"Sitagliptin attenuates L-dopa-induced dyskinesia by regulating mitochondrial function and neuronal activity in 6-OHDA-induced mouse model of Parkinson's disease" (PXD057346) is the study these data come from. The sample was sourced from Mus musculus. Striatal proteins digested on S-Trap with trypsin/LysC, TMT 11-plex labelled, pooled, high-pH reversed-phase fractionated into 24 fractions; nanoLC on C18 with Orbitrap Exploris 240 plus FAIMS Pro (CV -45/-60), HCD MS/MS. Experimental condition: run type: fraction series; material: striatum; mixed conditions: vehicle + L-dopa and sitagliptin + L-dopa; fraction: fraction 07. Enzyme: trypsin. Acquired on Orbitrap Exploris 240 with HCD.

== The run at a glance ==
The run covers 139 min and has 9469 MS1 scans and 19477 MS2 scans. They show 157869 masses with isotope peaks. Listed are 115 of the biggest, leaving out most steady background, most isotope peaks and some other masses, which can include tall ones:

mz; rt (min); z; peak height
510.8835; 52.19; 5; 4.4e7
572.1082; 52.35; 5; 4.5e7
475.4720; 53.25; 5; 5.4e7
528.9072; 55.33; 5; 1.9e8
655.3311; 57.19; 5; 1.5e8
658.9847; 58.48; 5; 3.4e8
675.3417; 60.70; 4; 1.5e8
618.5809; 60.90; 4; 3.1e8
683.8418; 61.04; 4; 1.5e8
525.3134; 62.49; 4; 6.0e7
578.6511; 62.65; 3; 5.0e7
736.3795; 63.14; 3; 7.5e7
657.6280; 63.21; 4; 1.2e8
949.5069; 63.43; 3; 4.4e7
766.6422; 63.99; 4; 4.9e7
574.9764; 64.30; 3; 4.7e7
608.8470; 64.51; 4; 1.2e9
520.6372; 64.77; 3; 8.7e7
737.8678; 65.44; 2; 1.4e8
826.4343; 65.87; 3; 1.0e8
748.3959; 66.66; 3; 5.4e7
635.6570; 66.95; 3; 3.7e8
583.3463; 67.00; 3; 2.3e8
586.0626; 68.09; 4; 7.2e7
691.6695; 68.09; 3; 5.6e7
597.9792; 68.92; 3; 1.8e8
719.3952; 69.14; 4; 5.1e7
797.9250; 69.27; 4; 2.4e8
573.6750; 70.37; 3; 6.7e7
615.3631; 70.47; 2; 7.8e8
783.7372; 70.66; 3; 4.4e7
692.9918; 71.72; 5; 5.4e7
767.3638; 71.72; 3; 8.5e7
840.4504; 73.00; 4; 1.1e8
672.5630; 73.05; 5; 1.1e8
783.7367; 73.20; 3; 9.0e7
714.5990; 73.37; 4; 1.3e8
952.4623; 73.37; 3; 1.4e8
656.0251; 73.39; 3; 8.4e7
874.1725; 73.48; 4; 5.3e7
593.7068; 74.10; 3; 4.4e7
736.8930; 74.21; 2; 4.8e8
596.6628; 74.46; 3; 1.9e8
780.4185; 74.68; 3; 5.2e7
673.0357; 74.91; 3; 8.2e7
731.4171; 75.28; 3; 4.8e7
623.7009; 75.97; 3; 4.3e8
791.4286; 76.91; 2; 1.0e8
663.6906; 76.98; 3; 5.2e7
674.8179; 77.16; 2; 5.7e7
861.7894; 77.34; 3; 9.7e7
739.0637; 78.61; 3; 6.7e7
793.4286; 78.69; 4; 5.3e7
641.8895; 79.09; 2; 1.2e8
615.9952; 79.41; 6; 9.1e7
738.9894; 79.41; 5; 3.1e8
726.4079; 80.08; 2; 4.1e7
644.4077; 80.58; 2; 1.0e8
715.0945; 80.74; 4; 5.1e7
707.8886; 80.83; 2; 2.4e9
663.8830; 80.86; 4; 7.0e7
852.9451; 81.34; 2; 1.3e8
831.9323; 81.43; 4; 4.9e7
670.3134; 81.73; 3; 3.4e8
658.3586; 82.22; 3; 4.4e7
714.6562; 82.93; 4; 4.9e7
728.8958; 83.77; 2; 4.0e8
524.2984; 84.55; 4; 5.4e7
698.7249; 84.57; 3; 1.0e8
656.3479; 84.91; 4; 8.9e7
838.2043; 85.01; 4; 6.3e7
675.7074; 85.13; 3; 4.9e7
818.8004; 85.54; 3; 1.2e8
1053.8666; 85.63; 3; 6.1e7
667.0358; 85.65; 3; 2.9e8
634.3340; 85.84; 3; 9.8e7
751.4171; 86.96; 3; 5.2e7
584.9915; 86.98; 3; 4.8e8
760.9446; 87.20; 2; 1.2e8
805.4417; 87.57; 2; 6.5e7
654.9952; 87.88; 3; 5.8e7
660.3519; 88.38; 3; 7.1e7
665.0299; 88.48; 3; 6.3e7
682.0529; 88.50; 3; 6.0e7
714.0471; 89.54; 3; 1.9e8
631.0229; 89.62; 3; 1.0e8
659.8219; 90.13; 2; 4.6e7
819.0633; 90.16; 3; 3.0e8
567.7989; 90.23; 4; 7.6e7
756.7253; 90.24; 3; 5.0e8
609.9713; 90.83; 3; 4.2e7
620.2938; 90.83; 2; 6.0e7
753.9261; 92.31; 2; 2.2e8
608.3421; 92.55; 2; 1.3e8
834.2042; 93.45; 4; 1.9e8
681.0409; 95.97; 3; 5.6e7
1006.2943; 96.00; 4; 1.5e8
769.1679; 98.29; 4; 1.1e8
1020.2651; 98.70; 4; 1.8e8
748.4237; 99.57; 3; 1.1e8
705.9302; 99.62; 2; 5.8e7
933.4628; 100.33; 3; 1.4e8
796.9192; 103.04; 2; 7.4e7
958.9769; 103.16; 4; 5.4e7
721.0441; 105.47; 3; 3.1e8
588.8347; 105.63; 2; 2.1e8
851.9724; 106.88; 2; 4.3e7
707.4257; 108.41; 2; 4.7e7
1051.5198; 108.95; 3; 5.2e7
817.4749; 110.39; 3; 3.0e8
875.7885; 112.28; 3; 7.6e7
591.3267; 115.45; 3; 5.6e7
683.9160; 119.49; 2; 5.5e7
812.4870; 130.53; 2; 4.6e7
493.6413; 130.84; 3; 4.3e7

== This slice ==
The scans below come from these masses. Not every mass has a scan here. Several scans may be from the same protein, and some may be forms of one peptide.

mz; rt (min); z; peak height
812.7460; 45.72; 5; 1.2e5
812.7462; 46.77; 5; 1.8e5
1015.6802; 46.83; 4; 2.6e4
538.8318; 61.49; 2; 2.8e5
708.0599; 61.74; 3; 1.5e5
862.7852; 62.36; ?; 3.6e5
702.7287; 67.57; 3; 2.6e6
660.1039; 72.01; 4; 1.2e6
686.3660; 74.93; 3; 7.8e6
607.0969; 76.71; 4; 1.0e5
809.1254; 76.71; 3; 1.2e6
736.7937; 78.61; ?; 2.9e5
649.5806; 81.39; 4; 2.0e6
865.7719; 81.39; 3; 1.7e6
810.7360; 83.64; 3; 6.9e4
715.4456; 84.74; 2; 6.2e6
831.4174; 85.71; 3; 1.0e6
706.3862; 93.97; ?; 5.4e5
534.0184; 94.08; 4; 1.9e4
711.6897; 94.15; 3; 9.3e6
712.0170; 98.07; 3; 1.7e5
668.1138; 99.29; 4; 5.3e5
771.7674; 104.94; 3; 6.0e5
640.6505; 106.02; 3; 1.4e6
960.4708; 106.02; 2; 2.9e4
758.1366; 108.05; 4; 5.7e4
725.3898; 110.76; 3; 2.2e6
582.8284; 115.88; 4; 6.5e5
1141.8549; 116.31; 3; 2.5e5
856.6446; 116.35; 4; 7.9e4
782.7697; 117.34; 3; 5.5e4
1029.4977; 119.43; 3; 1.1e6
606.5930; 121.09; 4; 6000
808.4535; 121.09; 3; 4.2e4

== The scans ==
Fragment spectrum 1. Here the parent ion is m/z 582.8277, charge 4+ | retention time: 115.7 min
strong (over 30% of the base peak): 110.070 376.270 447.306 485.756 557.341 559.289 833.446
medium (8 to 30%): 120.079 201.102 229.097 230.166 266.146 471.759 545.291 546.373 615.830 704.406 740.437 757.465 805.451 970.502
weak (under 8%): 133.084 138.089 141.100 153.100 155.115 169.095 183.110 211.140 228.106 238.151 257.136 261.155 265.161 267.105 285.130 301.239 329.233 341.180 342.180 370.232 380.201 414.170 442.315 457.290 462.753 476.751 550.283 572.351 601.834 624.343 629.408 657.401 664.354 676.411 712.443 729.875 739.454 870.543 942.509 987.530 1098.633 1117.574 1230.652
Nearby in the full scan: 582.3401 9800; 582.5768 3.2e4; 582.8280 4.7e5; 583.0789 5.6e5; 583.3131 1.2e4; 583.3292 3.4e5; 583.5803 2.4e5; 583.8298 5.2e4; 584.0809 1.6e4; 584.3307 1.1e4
ID: [+229.1629]-VLDFEHFLPMLQT[-18.0106]VAK[+229.1629] (0.90)
From: Myosin light polypeptide 6 (Myl6, Q60605)
Labelled peaks:
b6++	485.756
H immonium	110.070
b5	833.446
y2	447.306
b7++	559.289
b3	557.341
y1	376.270
b8++	615.830
b4	704.406
y5-NH3	740.437
F immonium	120.079
cleaved tag	230.166
a5	805.451
internal-PM	229.097
y3	546.373
b6	970.502
internal-PM-CO	201.102
y5	757.465
internal-T[-18.0106]V-CO	155.115
b1	329.233
b9++	664.354
internal-FEH	414.170
b6-H2O++	476.751
y4	629.408
internal-LPM	342.180
internal-HF	285.130
b7-H2O++	550.283
b7	1117.574
y5-H2O++	370.232
y6	870.543
internal-T[-18.0106]V	183.110
b8	1230.652
internal-EH	267.105
internal-LP	211.140
a4	676.411
b10++	729.875
a6	942.509
y5-H2O	739.454
b2	442.315
internal-FL	261.155
a1	301.239
internal-HF-CO	257.136
y8	1098.633

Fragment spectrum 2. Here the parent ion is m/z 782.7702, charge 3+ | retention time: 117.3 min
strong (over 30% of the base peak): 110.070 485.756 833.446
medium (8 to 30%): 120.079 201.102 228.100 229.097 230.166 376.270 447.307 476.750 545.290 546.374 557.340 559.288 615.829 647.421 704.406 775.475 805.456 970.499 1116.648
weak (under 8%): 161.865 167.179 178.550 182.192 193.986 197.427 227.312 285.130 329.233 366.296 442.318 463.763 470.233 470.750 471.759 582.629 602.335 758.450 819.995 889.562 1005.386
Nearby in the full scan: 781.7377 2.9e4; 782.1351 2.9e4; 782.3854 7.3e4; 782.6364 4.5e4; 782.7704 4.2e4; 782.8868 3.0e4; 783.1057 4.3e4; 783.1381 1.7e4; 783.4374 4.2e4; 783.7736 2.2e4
Against scan 1, the neutral mass is about 18.01 Da heavier. Shared peaks include that scan's b5, b6, b6++, b7++, b8++, y1, y2 and y3. Shifted by that mass: scan 1's y4 to 647.421, y5 to 775.475, y8 to 1116.648.
ID: [+229.1629]-VLDFEHFLPMLQTVAK[+229.1629] (0.99)
From: Myosin light polypeptide 6 (Myl6, Q60605)
Labelled peaks:
b5	833.446
H immonium	110.070
b6++	485.756
y2	447.307
b3	557.340
y4	647.421
y8	1116.648
y5	775.475
y3	546.374
cleaved tag	230.166
b6	970.499
internal-PM	229.097
y1	376.270
b4	704.406
b8++	615.829
internal-PM-CO	201.102
b7++	559.288
F immonium	120.079
b6-H2O++	476.750
a5	805.456
b1	329.233
y5-NH3	758.450
b2	442.318
internal-HF	285.130
internal-PMLQ	470.233

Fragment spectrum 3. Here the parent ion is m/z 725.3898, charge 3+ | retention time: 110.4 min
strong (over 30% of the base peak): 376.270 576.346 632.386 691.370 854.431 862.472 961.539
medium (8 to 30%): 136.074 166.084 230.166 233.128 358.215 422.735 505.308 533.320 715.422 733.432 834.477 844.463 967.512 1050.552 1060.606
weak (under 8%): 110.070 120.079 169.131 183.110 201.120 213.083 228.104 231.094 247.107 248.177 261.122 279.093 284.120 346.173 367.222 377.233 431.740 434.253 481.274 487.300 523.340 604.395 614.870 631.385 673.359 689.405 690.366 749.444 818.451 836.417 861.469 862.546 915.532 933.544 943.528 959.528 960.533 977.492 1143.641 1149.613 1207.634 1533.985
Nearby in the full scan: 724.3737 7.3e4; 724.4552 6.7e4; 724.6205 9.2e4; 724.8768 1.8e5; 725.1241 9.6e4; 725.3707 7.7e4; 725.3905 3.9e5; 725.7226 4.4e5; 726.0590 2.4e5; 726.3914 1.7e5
ID: [+229.1629]-FGVVTEVVM[+15.9949]IYDAEK[+229.1629] (0.99)
From: DAZ-associated protein 1 (Dazap1, Q9JII5)
Labelled peaks:
b6	862.472
b7	961.539
y5	854.431
y3	576.346
y4	691.370
b4	632.386
y1	376.270
b3	533.320
b5-H2O	715.422
cleaved tag	230.166
y2	505.308
b5	733.432
b8	1060.606
Y immonium	136.074
internal-M[+15.9949]I-CO	233.128
y6	967.512
b6-H2O	844.463
a6	834.477
y7-CH4SO	1050.552
a7	933.544
internal-VM[+15.9949]	247.107
b9	1207.634
F immonium	120.079
b2	434.253
internal-TE-H2O	213.083
internal-TE	231.094
internal-YD	279.093
b9-CH4SO	1143.641
internal-VT-H2O	183.110
b1	377.233
a4	604.395
y8-CH4SO	1149.613
y2-H2O	487.300
y4-H2O	673.359
y5-H2O	836.417
b7-H2O	943.528
internal-M[+15.9949]I	261.122
internal-VT	201.120
internal-VVM[+15.9949]	346.173

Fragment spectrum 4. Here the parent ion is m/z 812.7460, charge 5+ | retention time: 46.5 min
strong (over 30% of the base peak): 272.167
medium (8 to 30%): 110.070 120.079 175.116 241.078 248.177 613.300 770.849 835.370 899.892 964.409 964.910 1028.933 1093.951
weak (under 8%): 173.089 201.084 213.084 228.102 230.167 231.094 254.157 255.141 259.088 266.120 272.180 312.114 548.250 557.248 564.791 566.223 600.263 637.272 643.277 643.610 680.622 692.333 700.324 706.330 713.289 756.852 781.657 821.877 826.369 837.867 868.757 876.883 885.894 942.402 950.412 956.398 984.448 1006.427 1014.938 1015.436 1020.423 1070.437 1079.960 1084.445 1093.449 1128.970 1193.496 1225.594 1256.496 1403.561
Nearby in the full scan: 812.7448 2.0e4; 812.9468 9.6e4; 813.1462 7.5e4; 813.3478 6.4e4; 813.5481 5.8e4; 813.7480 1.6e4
ID: [+229.1629]-HSSVQGREN[+0.9840]GEEEEEEEAEFGEEDLFHQQGDPR (0.90)
From: Lamin-B2 (Lmnb2, P21619)
Labelled peaks:
y2	272.167
b9++	613.300
b15++ iso1	964.910
b13++	835.370
b14++	899.892
F immonium	120.079
b15++	964.409
y1	175.116
b12++	770.849
H immonium	110.070
b16++	1028.933
b17++ iso1	1093.951
internal-EE-H2O	241.078
internal-EE	259.088
b15+++ iso1	643.610
b11++	706.330
b13-H2O++	826.369
b13+++	557.248
b14+++	600.263
b19++	1193.496
b9	1225.594
y2-NH3	255.141
y6	700.324
b15+++	643.277
b18++	1128.970
b17++	1093.449
y8	984.448
internal-HQ	266.120
internal-EA	201.084
internal-EA-CO	173.089
b17-H2O++	1084.445
b16-NH3++	1020.423
y14++	837.867
internal-EE-CO	231.094
internal-DP	213.084
cleaved tag	230.167
y2-H2O	254.157

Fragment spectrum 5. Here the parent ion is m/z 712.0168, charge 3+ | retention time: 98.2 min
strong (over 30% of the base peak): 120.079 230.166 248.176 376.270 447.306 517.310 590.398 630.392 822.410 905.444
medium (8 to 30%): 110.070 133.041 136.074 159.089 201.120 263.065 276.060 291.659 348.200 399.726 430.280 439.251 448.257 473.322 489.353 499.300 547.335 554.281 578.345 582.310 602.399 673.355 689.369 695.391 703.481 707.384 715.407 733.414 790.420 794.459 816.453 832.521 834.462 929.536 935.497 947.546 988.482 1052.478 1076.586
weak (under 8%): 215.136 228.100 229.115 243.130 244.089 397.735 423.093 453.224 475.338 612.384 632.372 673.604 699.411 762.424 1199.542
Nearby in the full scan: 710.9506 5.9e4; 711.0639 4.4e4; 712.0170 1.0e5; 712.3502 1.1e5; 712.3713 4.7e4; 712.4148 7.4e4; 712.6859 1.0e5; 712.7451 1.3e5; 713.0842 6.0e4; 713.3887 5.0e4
ID: [+229.1629]-SLSLC[+57.0215]N[+0.9840]M[+15.9949]FLDEMAK[+229.1629] (0.99)
From: Nck-associated protein 1 (Nckap1, P28660)
Labelled peaks:
y1	376.270
F immonium	120.079
cleaved tag	230.166
b6	905.444
y2	447.306
b4	630.392
b3	517.310
y5	822.410
y3	578.345
y4	707.384
b7	1052.478
b5	790.420
y6	935.497
b3-H2O	499.300
b2	430.280
b7-CH4SO	988.482
C(cam) immonium	133.041
internal-C[+57.0215]N[+0.9840]	276.060
internal-N[+0.9840]M[+15.9949]	263.065
internal-LS	201.120
y4-H2O	689.369
a4	602.399
internal-C[+57.0215]N[+0.9840]M[+15.9949]	423.093
internal-LD	229.115
b4-H2O	612.384
a5	762.424
b8	1199.542

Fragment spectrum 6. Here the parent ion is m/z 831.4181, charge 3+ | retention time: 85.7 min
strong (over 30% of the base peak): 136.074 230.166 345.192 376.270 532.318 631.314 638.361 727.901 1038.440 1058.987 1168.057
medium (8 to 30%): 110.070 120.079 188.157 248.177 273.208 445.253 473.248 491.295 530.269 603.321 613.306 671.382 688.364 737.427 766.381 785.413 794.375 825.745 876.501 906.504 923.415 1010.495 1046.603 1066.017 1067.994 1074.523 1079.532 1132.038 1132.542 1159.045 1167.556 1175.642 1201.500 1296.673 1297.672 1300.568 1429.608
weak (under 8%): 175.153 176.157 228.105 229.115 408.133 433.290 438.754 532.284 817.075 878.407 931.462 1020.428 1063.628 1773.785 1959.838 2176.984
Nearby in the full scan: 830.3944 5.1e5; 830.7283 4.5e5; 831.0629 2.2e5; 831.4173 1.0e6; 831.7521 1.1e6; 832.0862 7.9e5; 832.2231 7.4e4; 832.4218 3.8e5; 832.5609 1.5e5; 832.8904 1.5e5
ID: [+229.1629]-DQGTYEDYVEGLRVFDK[+229.1629] (0.99)
From: Myosin light polypeptide 6 (Myl6, Q60605)
Labelled peaks:
cleaved tag	230.166
b7	1038.440
y1	376.270
y10++	727.901
Y immonium	136.074
b1	345.192
y7++	532.318
y3	638.361
b16++	1058.987
b4	631.314
y4	737.427
b8	1201.500
b5	794.375
b2	473.248
b6	923.415
b3	530.269
y2	491.295
precursor-NH3+++	825.745
y15++	1010.495
y16-NH3++	1066.017
y7-NH3	1046.603
b9	1300.568
a2	445.253
y16++	1074.523
b10	1429.608
y8-NH3	1175.642
y5-NH3	876.501
a5	766.381
F immonium	120.079
y11++	785.413
a4	603.321
b4-H2O	613.306
b7-H2O	1020.428
y7	1063.628
y5-NH3++	438.754
y13++	931.462
internal-YED	408.133
internal-VE	229.115
b13++	878.407

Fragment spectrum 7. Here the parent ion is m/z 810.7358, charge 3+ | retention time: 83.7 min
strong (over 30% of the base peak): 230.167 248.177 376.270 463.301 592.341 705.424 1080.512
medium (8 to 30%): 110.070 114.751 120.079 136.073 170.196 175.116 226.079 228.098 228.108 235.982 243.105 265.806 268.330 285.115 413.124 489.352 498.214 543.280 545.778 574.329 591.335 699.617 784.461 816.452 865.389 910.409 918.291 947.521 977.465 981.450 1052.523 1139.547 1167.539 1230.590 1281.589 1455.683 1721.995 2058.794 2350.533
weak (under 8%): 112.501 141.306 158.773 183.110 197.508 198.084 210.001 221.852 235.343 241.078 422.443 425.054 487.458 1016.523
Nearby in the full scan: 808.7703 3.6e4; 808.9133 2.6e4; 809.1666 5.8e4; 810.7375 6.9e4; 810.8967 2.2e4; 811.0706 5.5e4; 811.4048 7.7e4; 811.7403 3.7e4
ID: no reliable match

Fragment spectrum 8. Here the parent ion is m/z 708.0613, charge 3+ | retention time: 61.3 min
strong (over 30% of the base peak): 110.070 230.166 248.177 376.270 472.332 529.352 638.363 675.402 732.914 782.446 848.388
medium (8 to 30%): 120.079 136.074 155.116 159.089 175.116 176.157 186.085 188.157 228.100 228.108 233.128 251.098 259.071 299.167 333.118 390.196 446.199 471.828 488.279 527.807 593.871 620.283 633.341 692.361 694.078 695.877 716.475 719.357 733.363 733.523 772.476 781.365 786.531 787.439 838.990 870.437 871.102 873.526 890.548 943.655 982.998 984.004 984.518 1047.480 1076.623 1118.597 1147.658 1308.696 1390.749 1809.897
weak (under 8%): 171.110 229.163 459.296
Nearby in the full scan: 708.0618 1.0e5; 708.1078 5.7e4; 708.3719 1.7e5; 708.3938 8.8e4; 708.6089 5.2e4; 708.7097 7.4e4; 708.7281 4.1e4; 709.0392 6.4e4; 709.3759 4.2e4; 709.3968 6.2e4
ID: LGQM[+15.9949]IVDYENPLK[+229.1629]K[+229.1629] (0.99)
From: Nck-associated protein 1 (Nckap1, P28660)
Labelled peaks:
cleaved tag	230.166
y7++	675.402
y8++	732.914
y1	376.270
y4++	472.332
y9++	782.446
y5++	529.352
Y immonium	136.074
b3	299.167
y4	943.655
y10++	838.990
b4	446.199
y6++	593.871
internal-GQM[+15.9949]	333.118
y2	733.523
b2	171.110

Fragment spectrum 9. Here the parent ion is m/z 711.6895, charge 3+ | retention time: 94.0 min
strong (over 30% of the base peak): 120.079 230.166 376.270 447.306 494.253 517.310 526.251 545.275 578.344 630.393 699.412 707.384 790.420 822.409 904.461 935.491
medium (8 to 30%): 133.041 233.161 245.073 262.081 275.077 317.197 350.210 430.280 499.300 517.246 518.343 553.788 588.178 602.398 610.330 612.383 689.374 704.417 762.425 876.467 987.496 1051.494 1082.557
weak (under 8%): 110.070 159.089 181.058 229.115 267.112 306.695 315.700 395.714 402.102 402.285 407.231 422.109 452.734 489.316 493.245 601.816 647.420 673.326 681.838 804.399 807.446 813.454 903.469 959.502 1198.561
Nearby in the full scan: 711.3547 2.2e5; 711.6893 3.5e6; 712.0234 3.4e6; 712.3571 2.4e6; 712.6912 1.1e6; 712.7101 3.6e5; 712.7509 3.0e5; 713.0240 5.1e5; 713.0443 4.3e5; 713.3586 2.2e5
Compared with scan 5, this peptide measures about 0.98 Da lighter. Recurring here: that scan's b4, b5, y1, y2, y3, y4, y5 and y6. Shifted by that mass: that scan's b6 to 904.461, b7 to 1051.494, b8 to 1198.561.
ID: [+229.1629]-SLSLC[+57.0215]NM[+15.9949]FLDEMAK[+229.1629] (0.99)
From: Nck-associated protein 1 (Nckap1, P28660)
Labelled peaks:
y2	447.306
b4	630.393
y5	822.409
b6	904.461
b3	517.310
b5	790.420
y1	376.270
y3	578.344
F immonium	120.079
y4	707.384
cleaved tag	230.166
y6	935.491
b7	1051.494
C(cam) immonium	133.041
b3-H2O	499.300
a5	762.425
b2	430.280
b4-H2O	612.383
internal-C[+57.0215]N	275.077
y4-H2O	689.374
b7-CH4SO	987.496
a4	602.398
internal-NM[+15.9949]	262.081
y7	1082.557
a6	876.467
internal-DE	245.073
b1	317.197
internal-LD	229.115
y5-H2O	804.399
internal-C[+57.0215]NM[+15.9949]	422.109
b8	1198.561
a2	402.285
a3	489.316

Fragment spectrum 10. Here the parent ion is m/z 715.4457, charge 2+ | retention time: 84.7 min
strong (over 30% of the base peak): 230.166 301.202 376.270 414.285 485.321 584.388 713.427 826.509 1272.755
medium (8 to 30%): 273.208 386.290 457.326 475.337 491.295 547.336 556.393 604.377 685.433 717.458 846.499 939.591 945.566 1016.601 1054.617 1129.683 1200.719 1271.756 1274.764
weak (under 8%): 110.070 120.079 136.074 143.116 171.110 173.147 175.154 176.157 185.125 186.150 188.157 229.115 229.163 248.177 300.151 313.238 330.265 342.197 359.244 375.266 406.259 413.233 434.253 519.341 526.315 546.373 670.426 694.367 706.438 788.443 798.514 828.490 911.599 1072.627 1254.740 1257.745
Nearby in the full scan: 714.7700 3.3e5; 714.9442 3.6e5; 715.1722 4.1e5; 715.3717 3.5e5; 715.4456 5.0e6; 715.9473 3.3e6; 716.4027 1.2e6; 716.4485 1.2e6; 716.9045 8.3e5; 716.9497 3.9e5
ID: [+229.1629]-ALAVELLDK[+229.1629] (0.99)
From: Mitogen-activated protein kinase kinase kinase kinase 5 (Map4k5, Q8BPM2)
Labelled peaks:
cleaved tag	230.166
y1	376.270
b5	713.427
b3	485.321
b1	301.202
b2	414.285
b4	584.388
b6	826.509
y5	846.499
b8	1054.617
y4	717.458
y3	604.377
y2	491.295
y7	1016.601
y6	945.566
a1	273.208
y8	1129.683
b7	939.591
a2	386.290
a5	685.433
a3	457.326
a4	556.393
y5-H2O	828.490
a6	798.514
internal-LAVE	413.233
precursor-H2O++	706.438
internal-AVE	300.151
internal-VE	229.115
internal-VEL	342.197
internal-AV	171.110
internal-AV-CO	143.116
internal-LA	185.125
a7	911.599
y1-NH3	359.244

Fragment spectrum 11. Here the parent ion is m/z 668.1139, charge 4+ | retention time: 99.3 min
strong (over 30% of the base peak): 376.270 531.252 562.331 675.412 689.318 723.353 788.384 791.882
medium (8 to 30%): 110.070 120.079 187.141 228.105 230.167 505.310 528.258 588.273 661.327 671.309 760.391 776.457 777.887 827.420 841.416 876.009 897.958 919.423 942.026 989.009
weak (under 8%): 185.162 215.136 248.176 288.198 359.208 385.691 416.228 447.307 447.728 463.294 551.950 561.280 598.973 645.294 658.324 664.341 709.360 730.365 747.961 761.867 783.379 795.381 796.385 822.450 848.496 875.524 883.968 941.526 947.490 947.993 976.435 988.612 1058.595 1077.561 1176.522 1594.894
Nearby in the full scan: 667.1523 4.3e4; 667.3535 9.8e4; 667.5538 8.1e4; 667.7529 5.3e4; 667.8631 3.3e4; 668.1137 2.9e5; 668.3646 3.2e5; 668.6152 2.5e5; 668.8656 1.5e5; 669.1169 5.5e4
ID: [+229.1629]-EGN[+0.9840]GTVMGAEIRHVLVTLGEK[+229.1629] (0.99)
From: Myosin light polypeptide 6 (Myl6, Q60605)
Labelled peaks:
y3	562.331
b13++	791.882
b5	689.318
b6	788.384
b3	531.252
y1	376.270
y4	675.412
b12++	723.353
y5	776.457
b14++	841.416
b5-H2O	671.309
cleaved tag	230.167
y2	505.310
b15++	897.958
y14++	876.009
b4	588.273
H immonium	110.070
a6	760.391
b13+++	528.258
internal-TL-CO	187.141
y15++ iso1	942.026
a5	661.327
b7	919.423
b17-H2O++	989.009
y15++	941.526
y6	875.524
b14+++	561.280
b15+++	598.973
b16++ iso1	947.993
b10	1176.522
b2	416.228
internal-TL	215.136
b16++	947.490
y7	988.612
b1	359.208

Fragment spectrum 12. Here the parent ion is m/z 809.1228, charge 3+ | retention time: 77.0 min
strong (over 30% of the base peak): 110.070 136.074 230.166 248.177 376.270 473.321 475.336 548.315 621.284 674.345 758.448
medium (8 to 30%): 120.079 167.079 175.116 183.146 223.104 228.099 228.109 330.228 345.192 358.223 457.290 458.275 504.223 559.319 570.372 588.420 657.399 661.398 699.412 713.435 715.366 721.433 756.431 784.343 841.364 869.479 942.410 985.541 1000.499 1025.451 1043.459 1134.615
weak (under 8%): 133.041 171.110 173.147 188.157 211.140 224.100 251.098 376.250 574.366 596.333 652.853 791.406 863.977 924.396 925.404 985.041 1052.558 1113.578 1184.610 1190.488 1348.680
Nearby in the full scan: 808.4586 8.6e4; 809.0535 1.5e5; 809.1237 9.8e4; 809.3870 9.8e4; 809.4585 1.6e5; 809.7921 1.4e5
ID: [+229.1629]-QVLEGEDIAYK[+229.1629]FTPK[+229.1629] (0.99)
From: Lamin-B2 (Lmnb2, P21619)
Labelled peaks:
cleaved tag	230.166
y1	376.270
Y immonium	136.074
y2	473.321
b1	358.223
F immonium	120.079
b7	1000.499
b4	699.412
b3	570.372
b2	457.290
y4	721.433
y8++	713.435
a1	330.228
y13++ iso1	985.541
b5	756.431
b9	1184.610
y3	574.366
y11++	863.977
b8	1113.578
y13++	985.041
Further peaks fit a co-eluting peptide: [+229.1629]-MMEYGTTM[+15.9949]VSYQPLGDK[+229.1629] [z=3] - y3 548.315, b3 621.284, y4 661.398, y5 758.448, b4 784.343, b5 841.364, b6 942.410, b7 1043.459, b8 1190.488

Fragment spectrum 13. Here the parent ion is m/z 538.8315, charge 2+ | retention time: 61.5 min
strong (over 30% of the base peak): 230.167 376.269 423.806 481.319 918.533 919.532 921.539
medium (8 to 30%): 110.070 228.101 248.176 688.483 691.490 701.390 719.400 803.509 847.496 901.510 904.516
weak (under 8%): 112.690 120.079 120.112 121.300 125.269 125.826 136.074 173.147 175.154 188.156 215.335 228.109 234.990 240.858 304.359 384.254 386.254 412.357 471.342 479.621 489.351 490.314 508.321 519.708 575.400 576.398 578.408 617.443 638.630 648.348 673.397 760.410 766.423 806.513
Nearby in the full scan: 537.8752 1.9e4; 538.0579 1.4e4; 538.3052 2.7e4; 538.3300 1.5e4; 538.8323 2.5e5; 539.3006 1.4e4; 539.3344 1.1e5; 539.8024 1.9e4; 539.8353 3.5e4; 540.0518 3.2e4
ID: no reliable match

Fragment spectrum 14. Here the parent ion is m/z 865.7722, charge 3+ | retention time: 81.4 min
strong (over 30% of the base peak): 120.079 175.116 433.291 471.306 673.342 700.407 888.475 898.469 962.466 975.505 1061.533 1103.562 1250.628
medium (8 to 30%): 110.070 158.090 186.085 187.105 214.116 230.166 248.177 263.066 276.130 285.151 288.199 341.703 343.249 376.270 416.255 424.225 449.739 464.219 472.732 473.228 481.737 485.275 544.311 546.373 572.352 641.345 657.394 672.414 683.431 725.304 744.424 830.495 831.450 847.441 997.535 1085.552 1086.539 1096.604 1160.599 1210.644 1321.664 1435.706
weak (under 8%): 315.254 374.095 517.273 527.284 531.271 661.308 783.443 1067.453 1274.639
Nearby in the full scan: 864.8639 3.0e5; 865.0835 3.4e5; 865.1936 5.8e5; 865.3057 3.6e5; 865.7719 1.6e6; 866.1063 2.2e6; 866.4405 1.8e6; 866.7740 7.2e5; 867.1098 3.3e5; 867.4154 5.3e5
ID: [+229.1629]-IQTQM[+15.9949]DVVNAFQSGSSIQGALR (0.99)
From: ATPase, Ca++ transporting, plasma membrane 1 (Atp2b1, A0A1W2P772)
Labelled peaks:
y10	975.505
b6	962.466
b4	700.407
b6-CH4SO	898.469
y9	888.475
y11	1103.562
F immonium	120.079
b7	1061.533
b2	471.306
y12	1250.628
y1	175.116
b3	572.352
internal-M[+15.9949]D	263.066
y4	416.255
cleaved tag	230.166
b7-CH4SO	997.535
y11-NH3	1086.539
y5	544.311
y7	744.424
y14	1435.706
y8	831.450
b1	343.249
b5	847.441
b8	1160.599
internal-NA	186.085
y13	1321.664
internal-VNA	285.151
y6	657.394
y1-NH3	158.090
b8-CH4SO	1096.604
internal-VN	214.116
y2	288.199
y11-H2O	1085.552
a4	672.414
b9-CH4SO	1210.644
internal-FQ	276.130
b5-CH4SO	783.443
b9	1274.639
y5-NH3	527.284
a1	315.254

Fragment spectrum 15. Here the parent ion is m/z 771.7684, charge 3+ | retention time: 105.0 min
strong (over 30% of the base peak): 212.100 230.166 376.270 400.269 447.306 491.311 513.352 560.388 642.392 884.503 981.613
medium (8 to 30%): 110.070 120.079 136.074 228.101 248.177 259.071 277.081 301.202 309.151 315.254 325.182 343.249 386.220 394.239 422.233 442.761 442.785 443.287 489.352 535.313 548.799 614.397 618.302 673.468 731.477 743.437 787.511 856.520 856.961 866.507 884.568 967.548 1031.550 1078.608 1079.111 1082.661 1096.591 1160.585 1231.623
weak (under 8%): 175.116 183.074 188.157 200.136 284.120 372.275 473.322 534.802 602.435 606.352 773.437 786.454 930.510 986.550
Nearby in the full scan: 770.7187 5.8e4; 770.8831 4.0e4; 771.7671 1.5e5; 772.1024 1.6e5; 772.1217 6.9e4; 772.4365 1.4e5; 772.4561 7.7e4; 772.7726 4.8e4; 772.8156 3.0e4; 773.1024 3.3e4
ID: [+229.1629]-AVLEELM[+15.9949]EATPPNLLAK[+229.1629] (0.99)
From: Serine/threonine-protein kinase SMG1 (Smg1, Q8BKX6)
Labelled peaks:
y7++	491.311
y7	981.613
y2	447.306
cleaved tag	230.166
b4	642.392
y3	560.388
y1	376.270
b3	513.352
b2	400.269
internal-PN	212.100
y4	673.468
y6	884.568
internal-PNL	325.182
y5	787.511
internal-PPNL	422.233
internal-M[+15.9949]E	277.081
b8-CH4SO	1096.591
b7-CH4SO	967.548
b1	301.202
b8	1160.585
internal-PPN	309.151
b7	1031.550
y6++ iso1	443.287
y8	1082.661
y6++	442.785
internal-PPNLL	535.313
internal-M[+15.9949]E-H2O	259.071
b9	1231.623
b6-H2O	866.507
a2	372.275
internal-PPNLLA	606.352
Further peaks fit a co-eluting peptide: [+229.1629]-LLSAEERINQTVEILK[+229.1629] [z=3] - y2 489.352, y3 602.435, b4 614.397, y4 731.477, b5 743.437

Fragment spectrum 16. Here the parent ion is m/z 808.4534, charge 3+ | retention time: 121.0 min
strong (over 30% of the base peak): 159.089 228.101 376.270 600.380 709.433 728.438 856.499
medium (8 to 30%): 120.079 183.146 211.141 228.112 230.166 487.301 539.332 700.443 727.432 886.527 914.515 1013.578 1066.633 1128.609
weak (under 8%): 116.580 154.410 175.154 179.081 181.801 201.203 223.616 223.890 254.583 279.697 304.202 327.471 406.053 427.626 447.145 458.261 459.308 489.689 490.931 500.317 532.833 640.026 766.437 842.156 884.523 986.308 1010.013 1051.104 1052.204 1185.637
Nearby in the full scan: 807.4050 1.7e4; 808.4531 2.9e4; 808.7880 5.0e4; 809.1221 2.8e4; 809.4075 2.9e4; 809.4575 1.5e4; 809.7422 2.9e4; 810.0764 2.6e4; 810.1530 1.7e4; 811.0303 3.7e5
ID: [+229.1629]-SGLIQWVDGATPLFGLYK[+229.1629] (0.99)
From: Serine/threonine-protein kinase SMG1 (Smg1, Q8BKX6)
Labelled peaks:
b5	728.438
W immonium	159.089
y5	856.499
y4	709.433
b4	600.380
y1	376.270
b3	487.301
y7	1066.633
y2	539.332
b6	914.515
internal-PL-CO	183.146
F immonium	120.079
cleaved tag	230.166
internal-PL	211.141
a6	886.527
b8	1128.609
b7	1013.578
a5	700.443
b9	1185.637
a3	459.308

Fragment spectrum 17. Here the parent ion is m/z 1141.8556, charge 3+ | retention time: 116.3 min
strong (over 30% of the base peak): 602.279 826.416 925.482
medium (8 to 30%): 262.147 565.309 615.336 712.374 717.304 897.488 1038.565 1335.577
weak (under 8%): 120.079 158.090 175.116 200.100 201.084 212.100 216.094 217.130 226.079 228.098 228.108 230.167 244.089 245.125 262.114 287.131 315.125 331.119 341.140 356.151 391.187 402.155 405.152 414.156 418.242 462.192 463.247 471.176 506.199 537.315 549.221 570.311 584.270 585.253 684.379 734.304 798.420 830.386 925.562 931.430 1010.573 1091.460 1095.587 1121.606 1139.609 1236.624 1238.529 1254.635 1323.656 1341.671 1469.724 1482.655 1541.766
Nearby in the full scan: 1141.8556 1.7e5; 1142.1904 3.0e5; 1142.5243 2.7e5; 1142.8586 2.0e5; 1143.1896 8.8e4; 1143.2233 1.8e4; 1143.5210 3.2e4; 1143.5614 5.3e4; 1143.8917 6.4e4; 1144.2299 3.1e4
ID: [+229.1629]-STFFNVLTN[+0.9840]SQASAENFPFC[+57.0215]TIDPNESR (0.99)
From: Obg-like ATPase 1 (Ola1, Q9CZ30)
Labelled peaks:
y5	602.279
b5	826.416
b6	925.482
b7	1038.565
y11	1335.577
b4	712.374
b3	565.309
y2	262.147
y6	717.304
a6	897.488
b8	1139.609
internal-FP-CO	217.130
F immonium	120.079
y9	1091.460
b9	1254.635
y5-NH3	585.253
b2	418.242
y1	175.116
y8	931.430
internal-FP	245.125
a5	798.420
y10	1238.529
internal-PFC[+57.0215]TID	734.304
internal-PN	212.100
b10	1341.671
a3	537.315
b8-H2O	1121.606
internal-PNE	341.140
y5-H2O	584.270
cleaved tag	230.167
y7	830.386
b10-H2O	1323.656
a7	1010.573
y12	1482.655
internal-PFC[+57.0215]	405.152
internal-AE	201.084
internal-FN	262.114
a4	684.379
internal-EN	244.089
y3	391.187
internal-QA	200.100
internal-PFC[+57.0215]T	506.199
internal-AENF	462.192
y1-NH3	158.090
internal-N[+0.9840]SQA	402.155
b11	1469.724
internal-SQA	287.131
internal-EN-H2O	226.079
internal-SQ	216.094
internal-AEN	315.125
internal-N[+0.9840]SQ	331.119
b9-H2O	1236.624

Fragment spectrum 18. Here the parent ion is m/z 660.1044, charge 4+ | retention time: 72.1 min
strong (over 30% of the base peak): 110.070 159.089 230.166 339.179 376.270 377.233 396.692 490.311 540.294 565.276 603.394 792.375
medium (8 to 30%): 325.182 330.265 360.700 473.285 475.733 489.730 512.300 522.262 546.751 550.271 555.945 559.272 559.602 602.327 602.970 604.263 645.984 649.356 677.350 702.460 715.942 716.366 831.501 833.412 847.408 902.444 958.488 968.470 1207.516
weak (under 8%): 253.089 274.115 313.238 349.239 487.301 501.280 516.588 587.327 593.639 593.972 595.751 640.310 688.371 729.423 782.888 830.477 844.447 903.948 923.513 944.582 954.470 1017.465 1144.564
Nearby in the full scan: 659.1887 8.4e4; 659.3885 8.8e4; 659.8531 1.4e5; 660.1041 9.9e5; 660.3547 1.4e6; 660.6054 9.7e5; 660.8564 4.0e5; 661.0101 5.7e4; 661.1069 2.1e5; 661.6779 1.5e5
ID: [+229.1629]-FYHDWNDK[+229.1629]EIEVLNK[+229.1629] (0.99)
From: Obg-like ATPase 1 (Ola1, Q9CZ30)
Labelled peaks:
y2	490.311
b2	540.294
b4++	396.692
H immonium	110.070
cleaved tag	230.166
y3	603.394
b9+++	565.276
b4	792.375
W immonium	159.089
y1	376.270
b1	377.233
b3++	339.179
y4	702.460
b8+++	522.262
b7++	604.263
b3	677.350
b9++	847.408
y5	831.501
internal-NDK[+229.1629]E	716.366
y2-NH3	473.285
b11++	968.470
b6++	546.751
a2	512.300
b5++	489.730
y8++	715.942
a3	649.356
b11+++	645.984
b7	1207.516
internal-DK[+229.1629]E	602.327
b10+++	602.970
internal-K[+229.1629]E	487.301
internal-NDK[+229.1629]	587.327
b10++	903.948
y10++	830.477
internal-K[+229.1629]EIE	729.423
b8++	782.888
y11++	923.513
b7-NH3++	595.751
a1	349.239
internal-HD	253.089
y6	944.582

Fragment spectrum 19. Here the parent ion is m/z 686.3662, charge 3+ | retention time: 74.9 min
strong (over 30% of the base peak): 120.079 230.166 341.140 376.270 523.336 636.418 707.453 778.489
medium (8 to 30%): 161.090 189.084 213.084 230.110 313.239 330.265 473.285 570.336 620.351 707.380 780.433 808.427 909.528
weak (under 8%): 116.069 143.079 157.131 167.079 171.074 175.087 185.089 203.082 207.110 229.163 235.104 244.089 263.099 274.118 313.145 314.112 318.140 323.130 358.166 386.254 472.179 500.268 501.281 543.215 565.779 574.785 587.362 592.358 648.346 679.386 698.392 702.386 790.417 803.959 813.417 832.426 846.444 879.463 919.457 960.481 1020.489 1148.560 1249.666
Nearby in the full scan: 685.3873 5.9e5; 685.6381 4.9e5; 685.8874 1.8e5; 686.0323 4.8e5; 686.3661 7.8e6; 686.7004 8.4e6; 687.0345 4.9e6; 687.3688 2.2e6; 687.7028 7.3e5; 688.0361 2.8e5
ID: TSFDK[+229.1629]PDQMAALFK[+229.1629] (0.99)
From: Nck-associated protein 1 (Nckap1, P28660)
Labelled peaks:
cleaved tag	230.166
y2	523.336
y4	707.453
y3	636.418
y1	376.270
y5	778.489
F immonium	120.079
internal-PDQ	341.140
b5	808.427
internal-FDK[+229.1629]	620.351
internal-DK[+229.1629]	473.285
internal-PD	213.084
a2	161.090
internal-SFDK[+229.1629]	707.380
a5	780.433
b2	189.084
y6	909.528
internal-DK[+229.1629]P	570.336
internal-SF-CO	207.110
internal-K[+229.1629]PDQ	698.392
internal-PDQM	472.179
internal-AA	143.079
internal-MA	203.082
b8	1148.560
internal-DQ	244.089
b5-H2O	790.417
internal-PD-CO	185.089
b2-H2O	171.074
internal-SF	235.104
internal-MAA	274.118
b3-H2O	318.140
b8++	574.785
internal-PDQMA	543.215
b8-H2O++	565.779
y9	1249.666
internal-MA-CO	175.087
internal-FD	263.099
y10++	803.959

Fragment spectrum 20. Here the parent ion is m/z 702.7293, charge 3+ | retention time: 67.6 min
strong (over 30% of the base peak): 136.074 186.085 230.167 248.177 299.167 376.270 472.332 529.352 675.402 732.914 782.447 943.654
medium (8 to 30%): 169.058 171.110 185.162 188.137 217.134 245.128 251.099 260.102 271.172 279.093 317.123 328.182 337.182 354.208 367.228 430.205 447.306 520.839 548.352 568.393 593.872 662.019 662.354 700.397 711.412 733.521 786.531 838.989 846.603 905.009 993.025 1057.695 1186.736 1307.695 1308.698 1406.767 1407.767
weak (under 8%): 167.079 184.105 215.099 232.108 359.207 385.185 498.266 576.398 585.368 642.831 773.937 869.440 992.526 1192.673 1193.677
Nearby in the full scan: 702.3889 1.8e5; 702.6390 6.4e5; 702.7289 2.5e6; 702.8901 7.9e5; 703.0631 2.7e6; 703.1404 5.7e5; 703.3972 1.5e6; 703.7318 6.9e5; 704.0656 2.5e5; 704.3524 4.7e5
Compared with scan 8, this peptide measures about 16.00 Da lighter. Recurring here: scan 8's y4, y4++, y5++, y6++, y7++, y8++, y9++ and y10++. Shifted by that mass: that scan's b4 to 430.205.
ID: LGQMIVDYENPLK[+229.1629]K[+229.1629] (0.99)
From: Nck-associated protein 1 (Nckap1, P28660)
Labelled peaks:
b3	299.167
y4++	472.332
cleaved tag	230.167
y4	943.654
y7++	675.402
y9++	782.447
y8++	732.914
y1	376.270
Y immonium	136.074
y5++	529.352
internal-GQ	186.085
internal-MI-CO	217.134
y6++	593.872
internal-GQM	317.123
y2	733.521
b2	171.110
internal-MI	245.128
y10++	838.989
b4	430.205
y5	1057.695
a3	271.172
internal-DY-CO	251.099
y6	1186.736
internal-DY	279.093
internal-IVD	328.182
internal-QM	260.102
y3	846.603
y5-NH3++	520.839
internal-PLK[+229.1629]	568.393
y9-NH3++	773.937
internal-VD	215.099
internal-QM-CO	232.108

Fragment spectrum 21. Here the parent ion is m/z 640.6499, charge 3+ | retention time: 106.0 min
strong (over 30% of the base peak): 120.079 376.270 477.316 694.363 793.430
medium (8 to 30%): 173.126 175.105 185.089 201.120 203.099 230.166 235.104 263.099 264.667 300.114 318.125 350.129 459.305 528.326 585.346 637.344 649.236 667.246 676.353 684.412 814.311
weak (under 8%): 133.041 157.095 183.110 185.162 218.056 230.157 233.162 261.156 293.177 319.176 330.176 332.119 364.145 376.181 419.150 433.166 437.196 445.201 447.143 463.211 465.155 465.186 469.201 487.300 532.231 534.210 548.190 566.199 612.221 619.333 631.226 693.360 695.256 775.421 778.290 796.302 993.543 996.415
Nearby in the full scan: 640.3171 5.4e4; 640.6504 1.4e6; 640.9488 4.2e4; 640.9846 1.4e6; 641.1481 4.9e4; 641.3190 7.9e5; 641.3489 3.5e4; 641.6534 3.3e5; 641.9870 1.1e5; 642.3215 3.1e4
ID: TTDFSDFLSIVGC[+57.0215]TK[+229.1629] (0.99)
From: Cysteine and histidine-rich domain-containing protein 1 (Chordc1, Q9D1P4)
Labelled peaks:
y4	694.363
y2	477.316
F immonium	120.079
y1	376.270
y5	793.430
y3	637.344
y2-H2O	459.305
cleaved tag	230.166
a2	175.105
internal-DFS	350.129
y4-H2O	676.353
internal-FS	235.104
internal-DF	263.099
b3	318.125
b6	667.246
b2-H2O	185.089
internal-LS	201.120
b2	203.099
b6-H2O	649.236
internal-LS-CO	173.126
b3-H2O	300.114
b7	814.311
internal-VG	157.095
b7-H2O	796.302
C(cam) immonium	133.041
internal-DFSD	465.155
y5-H2O	775.421
y3-H2O	619.333
internal-DFS-H2O	332.119
internal-SDFL	463.211
y7	993.543
internal-FL	261.156
b4	465.186
a4	437.196
internal-LS-H2O	183.110
y3++	319.176
b5-H2O	534.210
internal-GC[+57.0215]	218.056
y2-H2O++	230.157
internal-FL-CO	233.162
b9-H2O	996.415
internal-DFL	376.181
internal-TDF	364.145

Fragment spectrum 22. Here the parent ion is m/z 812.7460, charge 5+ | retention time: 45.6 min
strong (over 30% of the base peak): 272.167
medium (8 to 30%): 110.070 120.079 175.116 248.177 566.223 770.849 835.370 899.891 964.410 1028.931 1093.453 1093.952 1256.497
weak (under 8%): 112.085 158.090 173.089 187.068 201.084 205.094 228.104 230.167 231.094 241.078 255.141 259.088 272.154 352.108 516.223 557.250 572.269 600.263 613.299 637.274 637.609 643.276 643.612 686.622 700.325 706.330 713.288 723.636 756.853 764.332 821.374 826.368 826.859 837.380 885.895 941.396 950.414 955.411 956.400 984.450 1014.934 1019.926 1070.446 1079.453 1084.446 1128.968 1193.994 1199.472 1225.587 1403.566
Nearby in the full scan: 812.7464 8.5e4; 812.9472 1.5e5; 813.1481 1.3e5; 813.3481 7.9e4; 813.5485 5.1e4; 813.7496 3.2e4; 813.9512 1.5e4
Same precursor as scan 4. Shared peaks include scan 4's b15+++, b16++, b17++, b18++, y1, y2, y6 and y8.
ID: [+229.1629]-HSSVQGREN[+0.9840]GEEEEEEEAEFGEEDLFHQQGDPR (0.95)
From: Lamin-B2 (Lmnb2, P21619)
Labelled peaks:
y2	272.167
F immonium	120.079
b14++	899.891
b15++	964.410
b13++	835.370
b17++ iso1	1093.952
b16++	1028.931
H immonium	110.070
b12++	770.849
b17++	1093.453
y1	175.116
internal-EE-H2O	241.078
y7	837.380
b9++	613.299
b15+++ iso1	643.612
internal-EA	201.084
b14+++	600.263
internal-EE	259.088
b13+++	557.250
y6	700.325
internal-GE	187.068
b11++	706.330
b13-H2O++	826.368
y2-NH3	255.141
internal-EE-CO	231.094
y8	984.450
y5	572.269
b16-H2O++	1019.926
b15+++	643.276
b13-NH3++	826.859
b15-H2O++	955.411
b18++	1128.968
internal-FG	205.094
y13++	764.332
b17-H2O++	1084.446
b9	1225.587
y1-NH3	158.090
internal-EA-CO	173.089
cleaved tag	230.167
R-NH3 immonium	112.085

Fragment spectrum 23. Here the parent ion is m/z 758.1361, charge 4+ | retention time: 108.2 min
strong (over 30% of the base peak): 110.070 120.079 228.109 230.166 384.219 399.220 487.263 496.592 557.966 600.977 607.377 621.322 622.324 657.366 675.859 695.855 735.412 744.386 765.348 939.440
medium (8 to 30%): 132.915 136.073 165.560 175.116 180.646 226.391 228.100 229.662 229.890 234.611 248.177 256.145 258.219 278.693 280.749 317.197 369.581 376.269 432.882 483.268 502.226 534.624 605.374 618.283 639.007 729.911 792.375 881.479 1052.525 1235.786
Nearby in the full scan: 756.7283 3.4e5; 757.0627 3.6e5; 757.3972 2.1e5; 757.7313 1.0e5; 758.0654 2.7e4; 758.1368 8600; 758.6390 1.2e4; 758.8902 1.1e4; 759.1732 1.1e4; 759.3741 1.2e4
ID: [+229.1629]-SADDFIDK[+229.1629]HIAELIFYM[+15.9949]EELR (0.90)
From: Nck-associated protein 1 (Nckap1, P28660)
Labelled peaks:
H immonium	110.070
b8++	675.859
F immonium	120.079
cleaved tag	230.166
b11+++	557.966
b9+++	496.592
y7-CH4SO	939.440
b9++	744.386
b5	765.348
b12+++	600.977
b4	618.283
Y immonium	136.073
y6-CH4SO	792.375
y1	175.116
y8-CH4SO	1052.525
y7++	502.226
b1	317.197

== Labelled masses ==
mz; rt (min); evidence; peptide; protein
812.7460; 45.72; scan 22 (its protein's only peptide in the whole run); [+229.1629]-HSSVQGREN[+0.9840]GEEEEEEEAEFGEEDLFHQQGDPR; Lmnb2 (rests on one peptide)
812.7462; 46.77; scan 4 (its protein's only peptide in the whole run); [+229.1629]-HSSVQGREN[+0.9840]GEEEEEEEAEFGEEDLFHQQGDPR; Lmnb2 (rests on one peptide)
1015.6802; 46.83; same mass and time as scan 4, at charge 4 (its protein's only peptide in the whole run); [+229.1629]-HSSVQGREN[+0.9840]GEEEEEEEAEFGEEDLFHQQGDPR; Lmnb2 (rests on one peptide)
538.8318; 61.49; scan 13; no label; -
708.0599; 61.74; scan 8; LGQM[+15.9949]IVDYENPLK[+229.1629]K[+229.1629]; Nckap1
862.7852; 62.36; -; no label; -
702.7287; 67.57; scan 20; LGQMIVDYENPLK[+229.1629]K[+229.1629]; Nckap1
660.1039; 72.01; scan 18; [+229.1629]-FYHDWNDK[+229.1629]EIEVLNK[+229.1629]; Ola1
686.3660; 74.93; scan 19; TSFDK[+229.1629]PDQMAALFK[+229.1629]; Nckap1
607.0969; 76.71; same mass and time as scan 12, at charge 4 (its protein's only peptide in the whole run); [+229.1629]-QVLEGEDIAYK[+229.1629]FTPK[+229.1629]; Lmnb2 (rests on one peptide)
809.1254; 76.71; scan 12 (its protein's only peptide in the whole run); [+229.1629]-QVLEGEDIAYK[+229.1629]FTPK[+229.1629]; Lmnb2 (rests on one peptide)
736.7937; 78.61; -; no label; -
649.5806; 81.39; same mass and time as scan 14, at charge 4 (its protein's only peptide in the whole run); [+229.1629]-IQTQM[+15.9949]DVVNAFQSGSSIQGALR; Atp2b1 (rests on one peptide)
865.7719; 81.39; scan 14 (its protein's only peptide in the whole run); [+229.1629]-IQTQM[+15.9949]DVVNAFQSGSSIQGALR; Atp2b1 (rests on one peptide)
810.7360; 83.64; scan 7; no label; -
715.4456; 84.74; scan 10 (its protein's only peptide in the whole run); [+229.1629]-ALAVELLDK[+229.1629]; Map4k5 (rests on one peptide)
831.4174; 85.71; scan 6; [+229.1629]-DQGTYEDYVEGLRVFDK[+229.1629]; Myl6
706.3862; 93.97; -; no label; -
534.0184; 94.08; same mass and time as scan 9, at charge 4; [+229.1629]-SLSLC[+57.0215]NM[+15.9949]FLDEMAK[+229.1629]; Nckap1
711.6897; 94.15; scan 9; [+229.1629]-SLSLC[+57.0215]NM[+15.9949]FLDEMAK[+229.1629]; Nckap1
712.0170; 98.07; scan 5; [+229.1629]-SLSLC[+57.0215]N[+0.9840]M[+15.9949]FLDEMAK[+229.1629]; Nckap1
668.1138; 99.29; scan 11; [+229.1629]-EGN[+0.9840]GTVMGAEIRHVLVTLGEK[+229.1629]; Myl6
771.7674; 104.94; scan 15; [+229.1629]-AVLEELM[+15.9949]EATPPNLLAK[+229.1629]; Smg1
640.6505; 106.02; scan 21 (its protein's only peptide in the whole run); TTDFSDFLSIVGC[+57.0215]TK[+229.1629]; Chordc1 (rests on one peptide)
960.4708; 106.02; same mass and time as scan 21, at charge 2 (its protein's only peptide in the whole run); TTDFSDFLSIVGC[+57.0215]TK[+229.1629]; Chordc1 (rests on one peptide)
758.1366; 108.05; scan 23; [+229.1629]-SADDFIDK[+229.1629]HIAELIFYM[+15.9949]EELR; Nckap1
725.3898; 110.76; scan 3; [+229.1629]-FGVVTEVVM[+15.9949]IYDAEK[+229.1629]; Dazap1
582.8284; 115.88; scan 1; [+229.1629]-VLDFEHFLPMLQT[-18.0106]VAK[+229.1629]; Myl6
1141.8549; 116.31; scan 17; [+229.1629]-STFFNVLTN[+0.9840]SQASAENFPFC[+57.0215]TIDPNESR; Ola1
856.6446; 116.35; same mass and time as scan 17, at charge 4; [+229.1629]-STFFNVLTN[+0.9840]SQASAENFPFC[+57.0215]TIDPNESR; Ola1
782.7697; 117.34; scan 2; [+229.1629]-VLDFEHFLPMLQTVAK[+229.1629]; Myl6
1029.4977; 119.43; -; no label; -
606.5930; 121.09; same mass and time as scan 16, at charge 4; [+229.1629]-SGLIQWVDGATPLFGLYK[+229.1629]; Smg1
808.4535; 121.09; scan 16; [+229.1629]-SGLIQWVDGATPLFGLYK[+229.1629]; Smg1

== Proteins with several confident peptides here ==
- Scans 1, 2, 6 and 11: 3 peptides of Myosin light polypeptide 6 (Myl6, Q60605). These scans cover residues 64-79 and 82-119 of its 151 residues.
- Scans 4, 12 and 22: 2 peptides of Lamin-B2 (Lmnb2, P21619). These scans cover residues 482-496 and 555-587 of its 596 residues.
- Scans 5, 8, 9, 19, 20 and 23: 4 peptides of Nck-associated protein 1 (Nckap1, P28660). These scans cover residues 178-191, 396-416, 595-608 and 882-895 of its 1128 residues.
- Scans 15 and 16: 2 peptides of Serine/threonine-protein kinase SMG1 (Smg1, Q8BKX6). These scans cover residues 2200-2217 and 2280-2296 of its 3658 residues.
- Scans 17 and 18: 2 peptides of Obg-like ATPase 1 (Ola1, Q9CZ30). These scans cover residues 36-63 and 202-216 of its 396 residues.